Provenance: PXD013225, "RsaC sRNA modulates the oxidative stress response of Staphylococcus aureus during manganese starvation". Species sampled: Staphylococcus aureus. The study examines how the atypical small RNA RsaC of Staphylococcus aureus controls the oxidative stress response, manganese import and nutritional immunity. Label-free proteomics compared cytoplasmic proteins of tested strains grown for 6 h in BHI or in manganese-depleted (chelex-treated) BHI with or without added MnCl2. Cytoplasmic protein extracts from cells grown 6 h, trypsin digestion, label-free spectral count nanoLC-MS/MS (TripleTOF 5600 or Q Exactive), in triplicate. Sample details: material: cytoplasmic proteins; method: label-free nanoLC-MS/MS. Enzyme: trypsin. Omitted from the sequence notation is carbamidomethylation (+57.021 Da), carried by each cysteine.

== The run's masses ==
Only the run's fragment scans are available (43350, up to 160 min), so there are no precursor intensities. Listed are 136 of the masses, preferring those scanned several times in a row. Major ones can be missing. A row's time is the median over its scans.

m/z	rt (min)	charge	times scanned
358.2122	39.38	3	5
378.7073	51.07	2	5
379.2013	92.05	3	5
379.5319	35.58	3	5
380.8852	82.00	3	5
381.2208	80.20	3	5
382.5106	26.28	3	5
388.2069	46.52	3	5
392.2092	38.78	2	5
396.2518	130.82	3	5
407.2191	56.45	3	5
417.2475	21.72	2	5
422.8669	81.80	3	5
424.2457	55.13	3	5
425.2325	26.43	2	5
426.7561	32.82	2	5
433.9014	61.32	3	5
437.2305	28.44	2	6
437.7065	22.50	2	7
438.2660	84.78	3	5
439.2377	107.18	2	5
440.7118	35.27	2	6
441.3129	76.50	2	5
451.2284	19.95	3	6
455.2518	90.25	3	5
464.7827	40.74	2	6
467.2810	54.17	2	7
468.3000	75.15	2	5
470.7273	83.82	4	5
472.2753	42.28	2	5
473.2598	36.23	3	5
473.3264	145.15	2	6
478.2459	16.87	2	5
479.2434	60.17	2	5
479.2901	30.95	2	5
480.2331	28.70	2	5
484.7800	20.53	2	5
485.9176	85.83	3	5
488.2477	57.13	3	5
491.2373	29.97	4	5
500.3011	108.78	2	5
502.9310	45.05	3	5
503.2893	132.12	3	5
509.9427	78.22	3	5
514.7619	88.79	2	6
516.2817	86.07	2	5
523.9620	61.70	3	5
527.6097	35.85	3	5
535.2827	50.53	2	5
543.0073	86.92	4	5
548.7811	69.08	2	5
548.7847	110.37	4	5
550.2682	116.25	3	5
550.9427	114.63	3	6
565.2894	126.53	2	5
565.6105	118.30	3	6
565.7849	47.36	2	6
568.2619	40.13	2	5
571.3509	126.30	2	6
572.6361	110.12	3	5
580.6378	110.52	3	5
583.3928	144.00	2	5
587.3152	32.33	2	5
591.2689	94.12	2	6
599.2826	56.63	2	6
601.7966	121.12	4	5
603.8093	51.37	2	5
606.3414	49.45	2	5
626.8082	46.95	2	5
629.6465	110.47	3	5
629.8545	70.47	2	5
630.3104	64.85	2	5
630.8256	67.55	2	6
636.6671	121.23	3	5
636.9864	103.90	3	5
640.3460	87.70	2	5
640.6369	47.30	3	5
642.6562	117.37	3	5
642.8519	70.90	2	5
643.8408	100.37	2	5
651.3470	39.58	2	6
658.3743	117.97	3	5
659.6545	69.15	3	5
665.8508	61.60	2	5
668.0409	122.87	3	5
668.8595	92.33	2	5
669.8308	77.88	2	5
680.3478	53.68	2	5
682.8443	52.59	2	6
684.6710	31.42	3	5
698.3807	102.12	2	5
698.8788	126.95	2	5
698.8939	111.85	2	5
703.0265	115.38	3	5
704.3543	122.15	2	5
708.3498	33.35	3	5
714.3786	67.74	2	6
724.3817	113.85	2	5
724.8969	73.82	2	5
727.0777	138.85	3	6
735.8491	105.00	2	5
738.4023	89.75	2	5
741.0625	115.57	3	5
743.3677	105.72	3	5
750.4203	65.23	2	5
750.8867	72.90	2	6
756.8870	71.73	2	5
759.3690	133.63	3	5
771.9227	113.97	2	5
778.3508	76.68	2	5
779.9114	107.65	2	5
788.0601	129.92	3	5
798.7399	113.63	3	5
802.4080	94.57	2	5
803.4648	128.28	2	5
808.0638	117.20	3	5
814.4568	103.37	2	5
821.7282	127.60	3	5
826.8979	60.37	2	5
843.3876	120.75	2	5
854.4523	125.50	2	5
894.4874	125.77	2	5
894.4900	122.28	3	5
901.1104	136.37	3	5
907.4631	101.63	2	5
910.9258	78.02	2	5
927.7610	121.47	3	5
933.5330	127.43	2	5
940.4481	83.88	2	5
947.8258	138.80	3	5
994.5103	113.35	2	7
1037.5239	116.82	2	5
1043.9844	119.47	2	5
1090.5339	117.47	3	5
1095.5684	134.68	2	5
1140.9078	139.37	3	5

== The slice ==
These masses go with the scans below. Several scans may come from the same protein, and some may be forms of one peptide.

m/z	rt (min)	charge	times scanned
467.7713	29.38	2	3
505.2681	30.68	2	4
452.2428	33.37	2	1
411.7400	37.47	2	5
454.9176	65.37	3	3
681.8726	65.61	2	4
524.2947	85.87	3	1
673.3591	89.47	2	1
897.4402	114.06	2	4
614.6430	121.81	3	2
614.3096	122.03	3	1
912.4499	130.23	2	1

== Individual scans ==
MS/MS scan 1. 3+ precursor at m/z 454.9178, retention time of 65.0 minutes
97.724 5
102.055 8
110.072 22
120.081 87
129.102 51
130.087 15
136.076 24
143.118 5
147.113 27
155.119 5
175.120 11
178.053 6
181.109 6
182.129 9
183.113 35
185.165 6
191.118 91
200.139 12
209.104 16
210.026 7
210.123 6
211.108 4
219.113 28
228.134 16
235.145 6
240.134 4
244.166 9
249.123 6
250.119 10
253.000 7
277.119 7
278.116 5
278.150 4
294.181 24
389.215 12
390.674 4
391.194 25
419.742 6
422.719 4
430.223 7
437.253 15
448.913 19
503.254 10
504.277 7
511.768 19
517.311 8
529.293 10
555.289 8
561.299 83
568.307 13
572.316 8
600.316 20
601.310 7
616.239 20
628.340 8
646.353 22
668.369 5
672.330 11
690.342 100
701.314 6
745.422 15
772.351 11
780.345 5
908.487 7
Assignments:
147.113	y1
389.215	y4
517.311	y5
646.353	y6
745.422	y7
908.487	y8
511.768	y9^2+
568.307	y10^2+
228.134	b2
129.102	y1-H2O
130.087	y1-NH3
628.340	y6-H2O
503.254	y9-NH3^2+
210.123	b2-H2O
211.108	b2-NH3
437.253	b4-H2O
600.316	b5-H2O
200.139	a2
448.913	precursor-H2O^3+
102.055	imm(E)
136.076	imm(Y)
Peptide matches:
1. QVLNYVEKGNAK (prob. 0.99)
From: Molybdate-binding protein (modA, A0A380DRT4)
Probably mixed in: AFEGLSER (2+, m/z 454.73): y1 175.120, b2 219.113, y3 391.194, y4 504.277, y5 561.299, y6 690.342

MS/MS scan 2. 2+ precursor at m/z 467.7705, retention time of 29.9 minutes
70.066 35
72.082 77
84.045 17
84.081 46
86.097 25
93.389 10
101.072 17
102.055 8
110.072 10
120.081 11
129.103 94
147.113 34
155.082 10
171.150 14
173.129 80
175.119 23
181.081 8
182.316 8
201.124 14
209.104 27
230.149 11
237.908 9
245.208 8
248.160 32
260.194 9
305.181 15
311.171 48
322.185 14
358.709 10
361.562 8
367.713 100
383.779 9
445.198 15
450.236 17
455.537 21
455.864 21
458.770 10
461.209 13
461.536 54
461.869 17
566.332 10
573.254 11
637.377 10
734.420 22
Assignments:
147.113	y1
566.332	y5
637.377	y6
734.420	y7
367.713	y7^2+
201.124	b2
129.103	y1-H2O
173.129	a2
458.770	precursor-H2O^2+
70.066	imm(P)
72.082	imm(V)
84.081	imm(K-NH3)
Peptide matches:
1. TVPAGKYAK (prob. 0.95)
From: Molybdate-binding protein (modA, A0A380DRT4)

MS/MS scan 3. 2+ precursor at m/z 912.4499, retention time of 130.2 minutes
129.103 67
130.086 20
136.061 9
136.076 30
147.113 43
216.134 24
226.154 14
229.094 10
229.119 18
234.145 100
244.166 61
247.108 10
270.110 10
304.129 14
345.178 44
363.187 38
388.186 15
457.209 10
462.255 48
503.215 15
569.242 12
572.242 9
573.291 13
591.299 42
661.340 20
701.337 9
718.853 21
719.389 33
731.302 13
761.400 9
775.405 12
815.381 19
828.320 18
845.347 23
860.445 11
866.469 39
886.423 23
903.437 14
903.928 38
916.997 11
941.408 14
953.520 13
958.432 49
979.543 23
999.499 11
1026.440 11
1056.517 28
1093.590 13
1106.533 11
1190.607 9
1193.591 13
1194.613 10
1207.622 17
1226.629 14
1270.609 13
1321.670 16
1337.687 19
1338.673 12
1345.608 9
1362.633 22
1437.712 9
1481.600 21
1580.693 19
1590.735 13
Assignments:
147.113	y1
234.145	y2
363.187	y3
462.255	y4
591.299	y5
719.389	y6
866.469	y7
979.543	y8
1093.590	y9
1207.622	y10
1321.670	y11
661.340	y11^2+
718.853	y12^2+
775.405	y13^2+
388.186	b3
503.215	b4
731.302	b6
845.347	b7
958.432	b8
1362.633	b11
1590.735	b13
129.103	y1-H2O
130.086	y1-NH3
216.134	y2-H2O
345.178	y3-H2O
573.291	y5-H2O
1190.607	y10-NH3
828.320	b7-NH3
941.408	b8-NH3
1345.608	b11-NH3
247.108	a2
903.437	precursor-H2O^2+
903.928	precursor-NH3^2+
229.094	internal NN
229.119	internal LD
136.076	imm(Y)
Peptide matches:
1. [Gln->pyro-Glu]-QYLDNNNLFKEVESK (prob. 0.90)
From: Molybdate-binding protein (modA, A0A380DRT4)

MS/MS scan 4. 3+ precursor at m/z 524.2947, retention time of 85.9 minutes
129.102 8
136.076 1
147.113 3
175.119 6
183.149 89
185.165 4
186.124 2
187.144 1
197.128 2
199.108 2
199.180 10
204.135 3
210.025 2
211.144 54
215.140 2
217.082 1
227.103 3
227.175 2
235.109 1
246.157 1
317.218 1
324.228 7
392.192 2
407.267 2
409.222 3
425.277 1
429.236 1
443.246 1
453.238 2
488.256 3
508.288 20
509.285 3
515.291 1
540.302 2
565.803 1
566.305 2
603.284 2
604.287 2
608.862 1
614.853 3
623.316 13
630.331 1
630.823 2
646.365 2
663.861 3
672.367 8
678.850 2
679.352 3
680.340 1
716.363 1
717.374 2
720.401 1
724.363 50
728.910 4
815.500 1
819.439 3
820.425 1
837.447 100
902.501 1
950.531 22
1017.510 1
Assignments: no ion series assigned
Peptide matches: not identified
Several fragments fit a peptide of similar m/z: PIITDVYAR (2+, m/z 524.30): y1 175.119, b2 211.144, y2 246.157, b3 324.228, y3 409.222, b4 425.277, y4 508.288, b5 540.302, y5 623.316, y6 724.363, y7 837.447, y8 950.531

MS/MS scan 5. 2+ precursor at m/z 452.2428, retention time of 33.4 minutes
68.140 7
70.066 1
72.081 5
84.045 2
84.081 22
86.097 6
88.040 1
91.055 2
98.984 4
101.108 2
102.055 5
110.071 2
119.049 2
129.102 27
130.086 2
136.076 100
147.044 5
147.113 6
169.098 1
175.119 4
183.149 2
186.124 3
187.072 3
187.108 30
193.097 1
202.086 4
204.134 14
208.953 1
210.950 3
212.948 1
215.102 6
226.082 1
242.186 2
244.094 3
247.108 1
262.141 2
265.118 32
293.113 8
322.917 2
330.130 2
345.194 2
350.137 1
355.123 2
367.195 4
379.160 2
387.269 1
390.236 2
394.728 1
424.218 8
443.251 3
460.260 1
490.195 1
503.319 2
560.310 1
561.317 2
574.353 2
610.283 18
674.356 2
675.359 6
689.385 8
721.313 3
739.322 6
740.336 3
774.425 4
Assignments:
147.113	y1
262.141	y2
390.236	y3
503.319	y4
574.353	y5
689.385	y6
345.194	y6^2+
394.728	y7^2+
215.102	b2
330.130	b3
129.102	y1-H2O
130.086	y1-NH3
740.336	b7-NH3
88.040	a1
187.108	a2
72.081	imm(V)
84.081	imm(K-NH3)
86.097	imm(L/I)
101.108	imm(K)
Peptide matches:
1. DVDALKDK (prob. 0.99)
From: Molybdate-binding protein (modA, A0A380DRT4)
Probably mixed in: YEGEGYGK (2+, m/z 451.70): y2 204.134, b2 293.113, b3 350.137, y3 367.195, y4 424.218, y6 610.283, y7 739.322

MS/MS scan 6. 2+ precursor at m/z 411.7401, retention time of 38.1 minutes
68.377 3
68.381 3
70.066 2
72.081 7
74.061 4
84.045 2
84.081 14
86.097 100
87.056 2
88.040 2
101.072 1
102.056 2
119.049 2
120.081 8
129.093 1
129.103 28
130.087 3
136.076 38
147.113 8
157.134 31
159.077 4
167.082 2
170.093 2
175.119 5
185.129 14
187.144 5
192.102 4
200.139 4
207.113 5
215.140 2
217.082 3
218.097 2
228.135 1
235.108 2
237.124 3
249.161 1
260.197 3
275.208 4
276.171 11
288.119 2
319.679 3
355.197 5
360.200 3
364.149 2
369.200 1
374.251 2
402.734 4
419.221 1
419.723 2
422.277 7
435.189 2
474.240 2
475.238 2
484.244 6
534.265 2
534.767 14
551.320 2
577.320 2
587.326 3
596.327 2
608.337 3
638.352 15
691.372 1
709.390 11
Assignments:
147.113	y1
275.208	y2
422.277	y3
551.320	y4
638.352	y5
319.679	y5^2+
709.390	y6
355.197	y6^2+
185.129	b2
129.103	y1-H2O
130.087	y1-NH3
691.372	y6-H2O
157.134	a2
402.734	precursor-H2O^2+
159.077	internal AS
217.082	internal SE
276.171	internal FK
288.119	internal ASE
364.149	internal SEF
435.189	internal ASEF
84.045	imm(E-H2O)
84.081	imm(K-NH3)
86.097	imm(L/I)
102.056	imm(E)
120.081	imm(F)
Peptide matches:
1. LASEFKK (prob. 0.99)
From: Molybdate-binding protein (modA, A0A380DRT4)

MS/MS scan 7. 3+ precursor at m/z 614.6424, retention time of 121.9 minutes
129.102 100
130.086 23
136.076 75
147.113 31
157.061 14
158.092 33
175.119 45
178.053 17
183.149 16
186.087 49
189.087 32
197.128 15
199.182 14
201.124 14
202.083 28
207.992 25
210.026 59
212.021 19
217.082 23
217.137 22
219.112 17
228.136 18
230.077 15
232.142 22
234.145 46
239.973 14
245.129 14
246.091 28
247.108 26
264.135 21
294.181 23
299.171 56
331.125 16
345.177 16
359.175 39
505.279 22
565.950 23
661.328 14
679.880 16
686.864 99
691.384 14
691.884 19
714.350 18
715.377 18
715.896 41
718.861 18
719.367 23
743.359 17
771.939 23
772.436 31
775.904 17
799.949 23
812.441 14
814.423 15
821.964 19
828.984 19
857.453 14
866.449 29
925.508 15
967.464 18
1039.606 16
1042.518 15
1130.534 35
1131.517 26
Assignments:
147.113	y1
234.145	y2
866.449	y7
661.328	y11^2+
718.861	y12^2+
129.102	y1-H2O
130.086	y1-NH3
345.177	y3-H2O
264.135	a2
136.076	imm(Y)
719.367	y12^2+ isotope
Peptide matches:
1. QYLDNNNLFKEVESK isolated at M+1 (prob. 0.75)
2. other (prob. 0.25)
From: Molybdate-binding protein (modA, A0A380DRT4), if the peptide is right

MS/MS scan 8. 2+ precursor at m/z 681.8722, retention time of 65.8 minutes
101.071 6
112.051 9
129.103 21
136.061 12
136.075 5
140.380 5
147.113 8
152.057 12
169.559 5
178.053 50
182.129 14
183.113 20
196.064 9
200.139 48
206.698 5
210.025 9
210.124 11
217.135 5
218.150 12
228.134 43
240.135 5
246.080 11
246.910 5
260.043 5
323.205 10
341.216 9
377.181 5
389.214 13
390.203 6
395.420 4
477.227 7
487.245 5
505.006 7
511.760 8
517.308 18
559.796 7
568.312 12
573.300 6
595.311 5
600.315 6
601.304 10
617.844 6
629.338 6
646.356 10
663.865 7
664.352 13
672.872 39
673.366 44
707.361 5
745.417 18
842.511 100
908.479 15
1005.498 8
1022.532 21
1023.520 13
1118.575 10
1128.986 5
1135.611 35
Same neutral mass as scan 1, in a different charge state. Shared peaks include that scan's y1, y4, y5, y6, y7, y8, y9^2+ and y10^2+.
Assignments:
147.113	y1
218.150	y2
389.214	y4
517.308	y5
646.356	y6
745.417	y7
908.479	y8
1022.532	y9
511.760	y9^2+
1135.611	y10
568.312	y10^2+
617.844	y11^2+
228.134	b2
341.216	b3
573.300	b10^2+
129.103	y1-H2O
1005.498	y9-NH3
1118.575	y10-NH3
559.796	y10-NH3^2+
210.124	b2-H2O
323.205	b3-H2O
600.315	b5-H2O
601.304	b5-NH3
101.071	a1
200.139	a2
672.872	precursor-H2O^2+
673.366	precursor-NH3^2+
377.181	internal NYV
136.075	imm(Y)
Peptide matches:
1. QVLNYVEKGNAK (prob. 0.99)
From: Molybdate-binding protein (modA, A0A380DRT4)

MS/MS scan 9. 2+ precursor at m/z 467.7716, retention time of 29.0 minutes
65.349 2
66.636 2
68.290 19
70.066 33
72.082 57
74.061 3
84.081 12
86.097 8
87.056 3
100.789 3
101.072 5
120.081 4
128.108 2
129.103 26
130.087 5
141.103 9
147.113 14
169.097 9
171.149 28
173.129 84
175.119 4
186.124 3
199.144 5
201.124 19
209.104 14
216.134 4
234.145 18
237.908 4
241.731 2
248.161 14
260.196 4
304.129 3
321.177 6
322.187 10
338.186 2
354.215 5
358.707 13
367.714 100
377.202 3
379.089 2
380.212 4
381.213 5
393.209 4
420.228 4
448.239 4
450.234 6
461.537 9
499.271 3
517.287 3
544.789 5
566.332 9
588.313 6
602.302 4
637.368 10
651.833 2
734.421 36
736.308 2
The same precursor as scan 2. The peaks in common include that scan's b2, y1, y5, y6, y7 and y7^2+.
Assignments:
147.113	y1
381.213	y3
566.332	y5
637.368	y6
734.421	y7
367.714	y7^2+
201.124	b2
129.103	y1-H2O
130.087	y1-NH3
74.061	a1
173.129	a2
141.103	internal PA-CO
169.097	internal PA
186.124	internal GK
354.215	internal PAGK
420.228	internal AGKY
588.313	internal PAGKYA
70.066	imm(P)
72.082	imm(V)
84.081	imm(K-NH3)
Peptide matches:
1. TVPAGKYAK (prob. 0.99)
From: Molybdate-binding protein (modA, A0A380DRT4)

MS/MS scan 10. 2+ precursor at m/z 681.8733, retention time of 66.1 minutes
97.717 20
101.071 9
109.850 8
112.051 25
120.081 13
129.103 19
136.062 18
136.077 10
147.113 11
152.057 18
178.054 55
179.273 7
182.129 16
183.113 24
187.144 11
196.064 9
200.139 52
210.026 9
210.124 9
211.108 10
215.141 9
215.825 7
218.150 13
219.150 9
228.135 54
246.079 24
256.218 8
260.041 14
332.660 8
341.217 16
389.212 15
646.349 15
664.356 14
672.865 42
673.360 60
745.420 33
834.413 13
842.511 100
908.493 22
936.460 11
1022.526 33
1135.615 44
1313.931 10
The same neutral mass as scan 1, at another charge. Shared peaks include scan 1's b2, y1, y4, y6, y7 and y8.
Assignments:
147.113	y1
218.150	y2
389.212	y4
646.349	y6
745.420	y7
908.493	y8
1022.526	y9
1135.615	y10
228.135	b2
341.217	b3
129.103	y1-H2O
210.124	b2-H2O
211.108	b2-NH3
101.071	a1
200.139	a2
672.865	precursor-H2O^2+
673.360	precursor-NH3^2+
136.077	imm(Y)
Peptide matches:
1. QVLNYVEKGNAK (prob. 0.99)
From: Molybdate-binding protein (modA, A0A380DRT4)

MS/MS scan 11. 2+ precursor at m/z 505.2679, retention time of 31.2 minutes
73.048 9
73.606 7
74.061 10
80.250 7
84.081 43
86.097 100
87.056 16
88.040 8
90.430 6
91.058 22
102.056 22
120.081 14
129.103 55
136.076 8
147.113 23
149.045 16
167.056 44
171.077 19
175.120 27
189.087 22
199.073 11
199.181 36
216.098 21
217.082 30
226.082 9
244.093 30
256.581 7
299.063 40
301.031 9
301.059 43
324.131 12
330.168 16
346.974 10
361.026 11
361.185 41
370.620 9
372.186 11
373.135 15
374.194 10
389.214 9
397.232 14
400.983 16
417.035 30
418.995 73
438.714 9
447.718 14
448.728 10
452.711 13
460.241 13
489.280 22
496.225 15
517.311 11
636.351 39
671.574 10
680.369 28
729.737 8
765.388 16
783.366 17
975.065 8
Assignments:
147.113	y1
389.214	y3
517.311	y4
680.369	y5
397.232	y6^2+
217.082	b2
330.168	b3
129.103	y1-H2O
372.186	y3-NH3
199.073	b2-H2O
74.061	a1
189.087	a2
84.081	imm(K-NH3)
86.097	imm(L/I)
87.056	imm(N)
88.040	imm(D)
136.076	imm(Y)
Peptide matches:
1. TDLYKQNK (prob. 0.99)
From: Molybdate-binding protein (modA, A0A380DRT4)
Probably mixed in: NEEFKGER (2+, m/z 504.74): y1 175.120, b2 244.093, y3 361.185, b3 373.135, y4 489.280, y5 636.351, y6 765.388

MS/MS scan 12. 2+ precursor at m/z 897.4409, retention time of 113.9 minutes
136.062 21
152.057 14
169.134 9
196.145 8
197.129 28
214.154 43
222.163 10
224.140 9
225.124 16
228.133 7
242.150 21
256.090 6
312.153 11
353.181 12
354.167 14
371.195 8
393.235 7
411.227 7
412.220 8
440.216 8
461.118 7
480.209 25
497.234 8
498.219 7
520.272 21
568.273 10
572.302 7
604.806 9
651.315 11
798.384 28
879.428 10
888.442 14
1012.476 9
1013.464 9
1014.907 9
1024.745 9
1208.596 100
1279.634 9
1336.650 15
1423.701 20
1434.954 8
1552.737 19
Assignments:
520.272	y5
651.315	y6
798.384	y7
1012.476	y9
1208.596	y11
604.806	y11^2+
1279.634	y12
1336.650	y13
1423.701	y14
1552.737	y15
242.150	b2
371.195	b3
224.140	b2-H2O
225.124	b2-NH3
353.181	b3-H2O
354.167	b3-NH3
440.216	b4-H2O
497.234	b5-H2O
498.219	b5-NH3
568.273	b6-H2O
879.428	b9-H2O
214.154	a2
888.442	precursor-H2O^2+
169.134	internal PV-CO
197.129	internal PV
312.153	internal PVD
411.227	internal PVDV
Peptide matches:
1. QIESGAPVDVFMSANTK (prob. 0.99)
From: Molybdate-binding protein (modA, A0A380DRT4)

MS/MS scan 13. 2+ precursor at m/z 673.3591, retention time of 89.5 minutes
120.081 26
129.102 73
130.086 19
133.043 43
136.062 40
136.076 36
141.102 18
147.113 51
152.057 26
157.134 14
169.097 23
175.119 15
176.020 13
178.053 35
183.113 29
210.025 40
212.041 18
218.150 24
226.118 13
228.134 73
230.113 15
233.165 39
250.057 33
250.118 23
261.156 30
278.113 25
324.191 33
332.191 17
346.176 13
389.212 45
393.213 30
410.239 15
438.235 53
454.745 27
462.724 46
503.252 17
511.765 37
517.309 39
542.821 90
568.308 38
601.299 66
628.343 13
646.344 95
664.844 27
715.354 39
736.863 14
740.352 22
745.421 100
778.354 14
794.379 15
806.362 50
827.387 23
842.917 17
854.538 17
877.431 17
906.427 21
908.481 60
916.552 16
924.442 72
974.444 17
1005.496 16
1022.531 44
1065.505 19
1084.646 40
Relative to scan 8, the neutral mass is about 17.03 Da lighter. Recurring here: that scan's y4, y5, y6, y7, y8, y9, y9^2+ and y10^2+. Moved by the same mass: scan 8's b3 to 324.191.
Assignments:
147.113	y1
218.150	y2
332.191	y3
389.212	y4
517.309	y5
646.344	y6
745.421	y7
908.481	y8
454.745	y8^2+
1022.531	y9
511.765	y9^2+
568.308	y10^2+
324.191	b3
438.235	b4
601.299	b5
129.102	y1-H2O
130.086	y1-NH3
628.343	y6-H2O
1005.496	y9-NH3
503.252	y9-NH3^2+
183.113	a2
410.239	a4
664.844	precursor-NH3^2+
228.134	internal LN
250.118	internal NY-CO
278.113	internal NY
136.076	imm(Y)
Peptide matches:
1. [Gln->pyro-Glu]-QVLNYVEKGNAK (prob. 0.99)
From: Molybdate-binding protein (modA, A0A380DRT4)
Probably mixed in: FRGDGLCVSTPSGSTAYNK (3+, m/z 672.99): y2 261.156, y7 740.352, b7 806.362, y8 827.387, y9 924.442

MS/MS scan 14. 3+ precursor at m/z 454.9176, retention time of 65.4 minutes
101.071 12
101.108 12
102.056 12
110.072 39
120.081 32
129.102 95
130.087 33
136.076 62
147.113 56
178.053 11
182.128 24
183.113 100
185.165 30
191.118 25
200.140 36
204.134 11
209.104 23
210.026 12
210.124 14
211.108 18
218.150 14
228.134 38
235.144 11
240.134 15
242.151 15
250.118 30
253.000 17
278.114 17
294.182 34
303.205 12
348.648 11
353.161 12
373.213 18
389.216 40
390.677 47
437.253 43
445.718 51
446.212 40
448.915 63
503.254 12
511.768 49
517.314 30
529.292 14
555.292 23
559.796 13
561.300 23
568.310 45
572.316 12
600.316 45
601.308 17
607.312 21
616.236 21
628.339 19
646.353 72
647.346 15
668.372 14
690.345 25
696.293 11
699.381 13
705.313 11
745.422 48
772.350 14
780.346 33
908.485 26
The same precursor as scan 1 and at about the same time. Shared peaks include that scan's y1, y4, y5, y6, y7, y8, y9^2+ and y10^2+.
Assignments:
147.113	y1
218.150	y2
389.216	y4
517.314	y5
646.353	y6
745.422	y7
373.213	y7^2+
908.485	y8
511.768	y9^2+
568.310	y10^2+
228.134	b2
129.102	y1-H2O
130.087	y1-NH3
628.339	y6-H2O
503.254	y9-NH3^2+
559.796	y10-NH3^2+
210.124	b2-H2O
211.108	b2-NH3
437.253	b4-H2O
600.316	b5-H2O
699.381	b6-H2O
101.071	a1
200.140	a2
448.915	precursor-H2O^3+
250.118	internal NY-CO
278.114	internal NY
101.108	imm(K)
102.056	imm(E)
136.076	imm(Y)
Peptide matches:
1. QVLNYVEKGNAK (prob. 0.99)
From: Molybdate-binding protein (modA, A0A380DRT4)

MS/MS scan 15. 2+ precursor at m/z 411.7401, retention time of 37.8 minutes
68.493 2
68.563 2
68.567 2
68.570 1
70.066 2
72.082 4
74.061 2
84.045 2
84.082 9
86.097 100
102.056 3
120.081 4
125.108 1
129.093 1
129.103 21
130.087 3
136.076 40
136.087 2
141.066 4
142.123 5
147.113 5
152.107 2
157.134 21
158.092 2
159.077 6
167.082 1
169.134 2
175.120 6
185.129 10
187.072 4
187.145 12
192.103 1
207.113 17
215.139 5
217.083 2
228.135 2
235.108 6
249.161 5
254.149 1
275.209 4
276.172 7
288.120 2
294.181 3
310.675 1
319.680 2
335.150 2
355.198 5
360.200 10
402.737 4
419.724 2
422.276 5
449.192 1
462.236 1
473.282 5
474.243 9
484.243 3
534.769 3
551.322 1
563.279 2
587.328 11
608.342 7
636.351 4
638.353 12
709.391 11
Assignments:
147.113	y1
294.181	y2
422.276	y3
551.322	y4
608.342	y5
709.391	y6
355.198	y6^2+
215.139	b2
129.103	y1-H2O
130.087	y1-NH3
276.172	y2-H2O
254.149	b3-H2O
187.145	a2
402.737	precursor-H2O^2+
288.120	internal TGE
462.236	internal GEKF
74.061	imm(T)
84.045	imm(E-H2O)
84.082	imm(K-NH3)
86.097	imm(L/I)
102.056	imm(E)
120.081	imm(F)
Peptide matches:
1. LTGEKFK (prob. 0.60)
2. LASEFKK (prob. 0.25)
From: Probable malate:quinone oxidoreductase 2 (mqo2, P65424), if the peptide is right

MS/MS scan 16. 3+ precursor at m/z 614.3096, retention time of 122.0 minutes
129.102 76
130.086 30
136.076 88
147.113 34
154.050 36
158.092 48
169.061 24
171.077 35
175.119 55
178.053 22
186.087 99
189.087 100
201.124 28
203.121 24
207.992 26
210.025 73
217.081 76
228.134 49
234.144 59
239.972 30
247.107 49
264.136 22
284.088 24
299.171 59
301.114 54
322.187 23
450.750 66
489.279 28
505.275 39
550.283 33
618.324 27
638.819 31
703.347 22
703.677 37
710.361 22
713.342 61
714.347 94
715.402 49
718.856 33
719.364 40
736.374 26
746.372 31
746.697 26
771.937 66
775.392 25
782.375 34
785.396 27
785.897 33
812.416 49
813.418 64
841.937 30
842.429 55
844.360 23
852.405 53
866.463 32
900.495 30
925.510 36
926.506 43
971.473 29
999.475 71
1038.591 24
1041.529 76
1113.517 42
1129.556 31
Relative to scan 3, this peptide measures about 17.02 Da heavier. Shared peaks include that scan's y1, y2, y7, y12^2+ and y13^2+.
Assignments:
147.113	y1
234.144	y2
866.463	y7
718.856	y12^2+
775.392	y13^2+
129.102	y1-H2O
130.086	y1-NH3
844.360	b7-H2O
264.136	a2
136.076	imm(Y)
719.364	y12^2+ isotope
Peptide matches:
1. QYLDNNNLFKEVESK (prob. 0.90)
From: Molybdate-binding protein (modA, A0A380DRT4)

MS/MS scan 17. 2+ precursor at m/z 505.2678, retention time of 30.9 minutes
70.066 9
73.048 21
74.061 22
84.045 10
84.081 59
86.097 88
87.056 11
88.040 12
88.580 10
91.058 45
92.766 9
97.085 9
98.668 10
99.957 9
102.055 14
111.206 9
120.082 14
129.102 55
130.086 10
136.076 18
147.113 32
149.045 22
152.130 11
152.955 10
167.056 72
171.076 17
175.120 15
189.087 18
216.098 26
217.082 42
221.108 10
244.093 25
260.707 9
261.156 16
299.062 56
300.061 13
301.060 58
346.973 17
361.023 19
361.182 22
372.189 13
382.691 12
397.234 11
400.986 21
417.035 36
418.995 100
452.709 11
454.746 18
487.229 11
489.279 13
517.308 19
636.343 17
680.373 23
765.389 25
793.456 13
Same precursor as scan 11 and at about the same time. Recurring here: scan 11's b2, y1, y4, y5 and y6^2+.
Assignments:
147.113	y1
261.156	y2
517.308	y4
680.373	y5
793.456	y6
397.234	y6^2+
454.746	y7^2+
217.082	b2
129.102	y1-H2O
130.086	y1-NH3
372.189	y3-NH3
74.061	a1
189.087	a2
84.045	imm(Q-NH3)
84.081	imm(K-NH3)
86.097	imm(L/I)
87.056	imm(N)
88.040	imm(D)
136.076	imm(Y)
Peptide matches:
1. TDLYKQNK (prob. 0.99)
From: Molybdate-binding protein (modA, A0A380DRT4)
Probably mixed in: NEEFKGER (2+, m/z 504.74): y1 175.120, b2 244.093, y3 361.182, y4 489.279, y5 636.343, y6 765.389

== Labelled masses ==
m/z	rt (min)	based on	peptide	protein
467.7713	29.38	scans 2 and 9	TVPAGKYAK	modA
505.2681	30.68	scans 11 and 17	TDLYKQNK	modA
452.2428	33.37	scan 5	DVDALKDK	modA
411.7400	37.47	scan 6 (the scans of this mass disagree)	LASEFKK	modA
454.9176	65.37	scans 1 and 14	QVLNYVEKGNAK	modA
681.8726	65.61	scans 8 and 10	QVLNYVEKGNAK	modA
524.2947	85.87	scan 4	no label	-
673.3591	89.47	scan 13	[Gln->pyro-Glu]-QVLNYVEKGNAK	modA
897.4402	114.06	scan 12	QIESGAPVDVFMSANTK	modA
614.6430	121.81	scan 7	QYLDNNNLFKEVESK isolated at M+1 (uncertain)	modA, if the peptide is right
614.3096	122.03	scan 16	QYLDNNNLFKEVESK	modA
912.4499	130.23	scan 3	[Gln->pyro-Glu]-QYLDNNNLFKEVESK	modA

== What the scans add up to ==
- Scans 1, 2, 3, 5, 6, 8, 9, 10, 11, 12, 13, 14, 16 and 17: 7 peptides of Molybdate-binding protein (modA, A0A380DRT4). These scans cover residues 72-78, 98-122, 165-188, 197-208 and 215-222 of its 275 residues. Scan 7 may belong here too.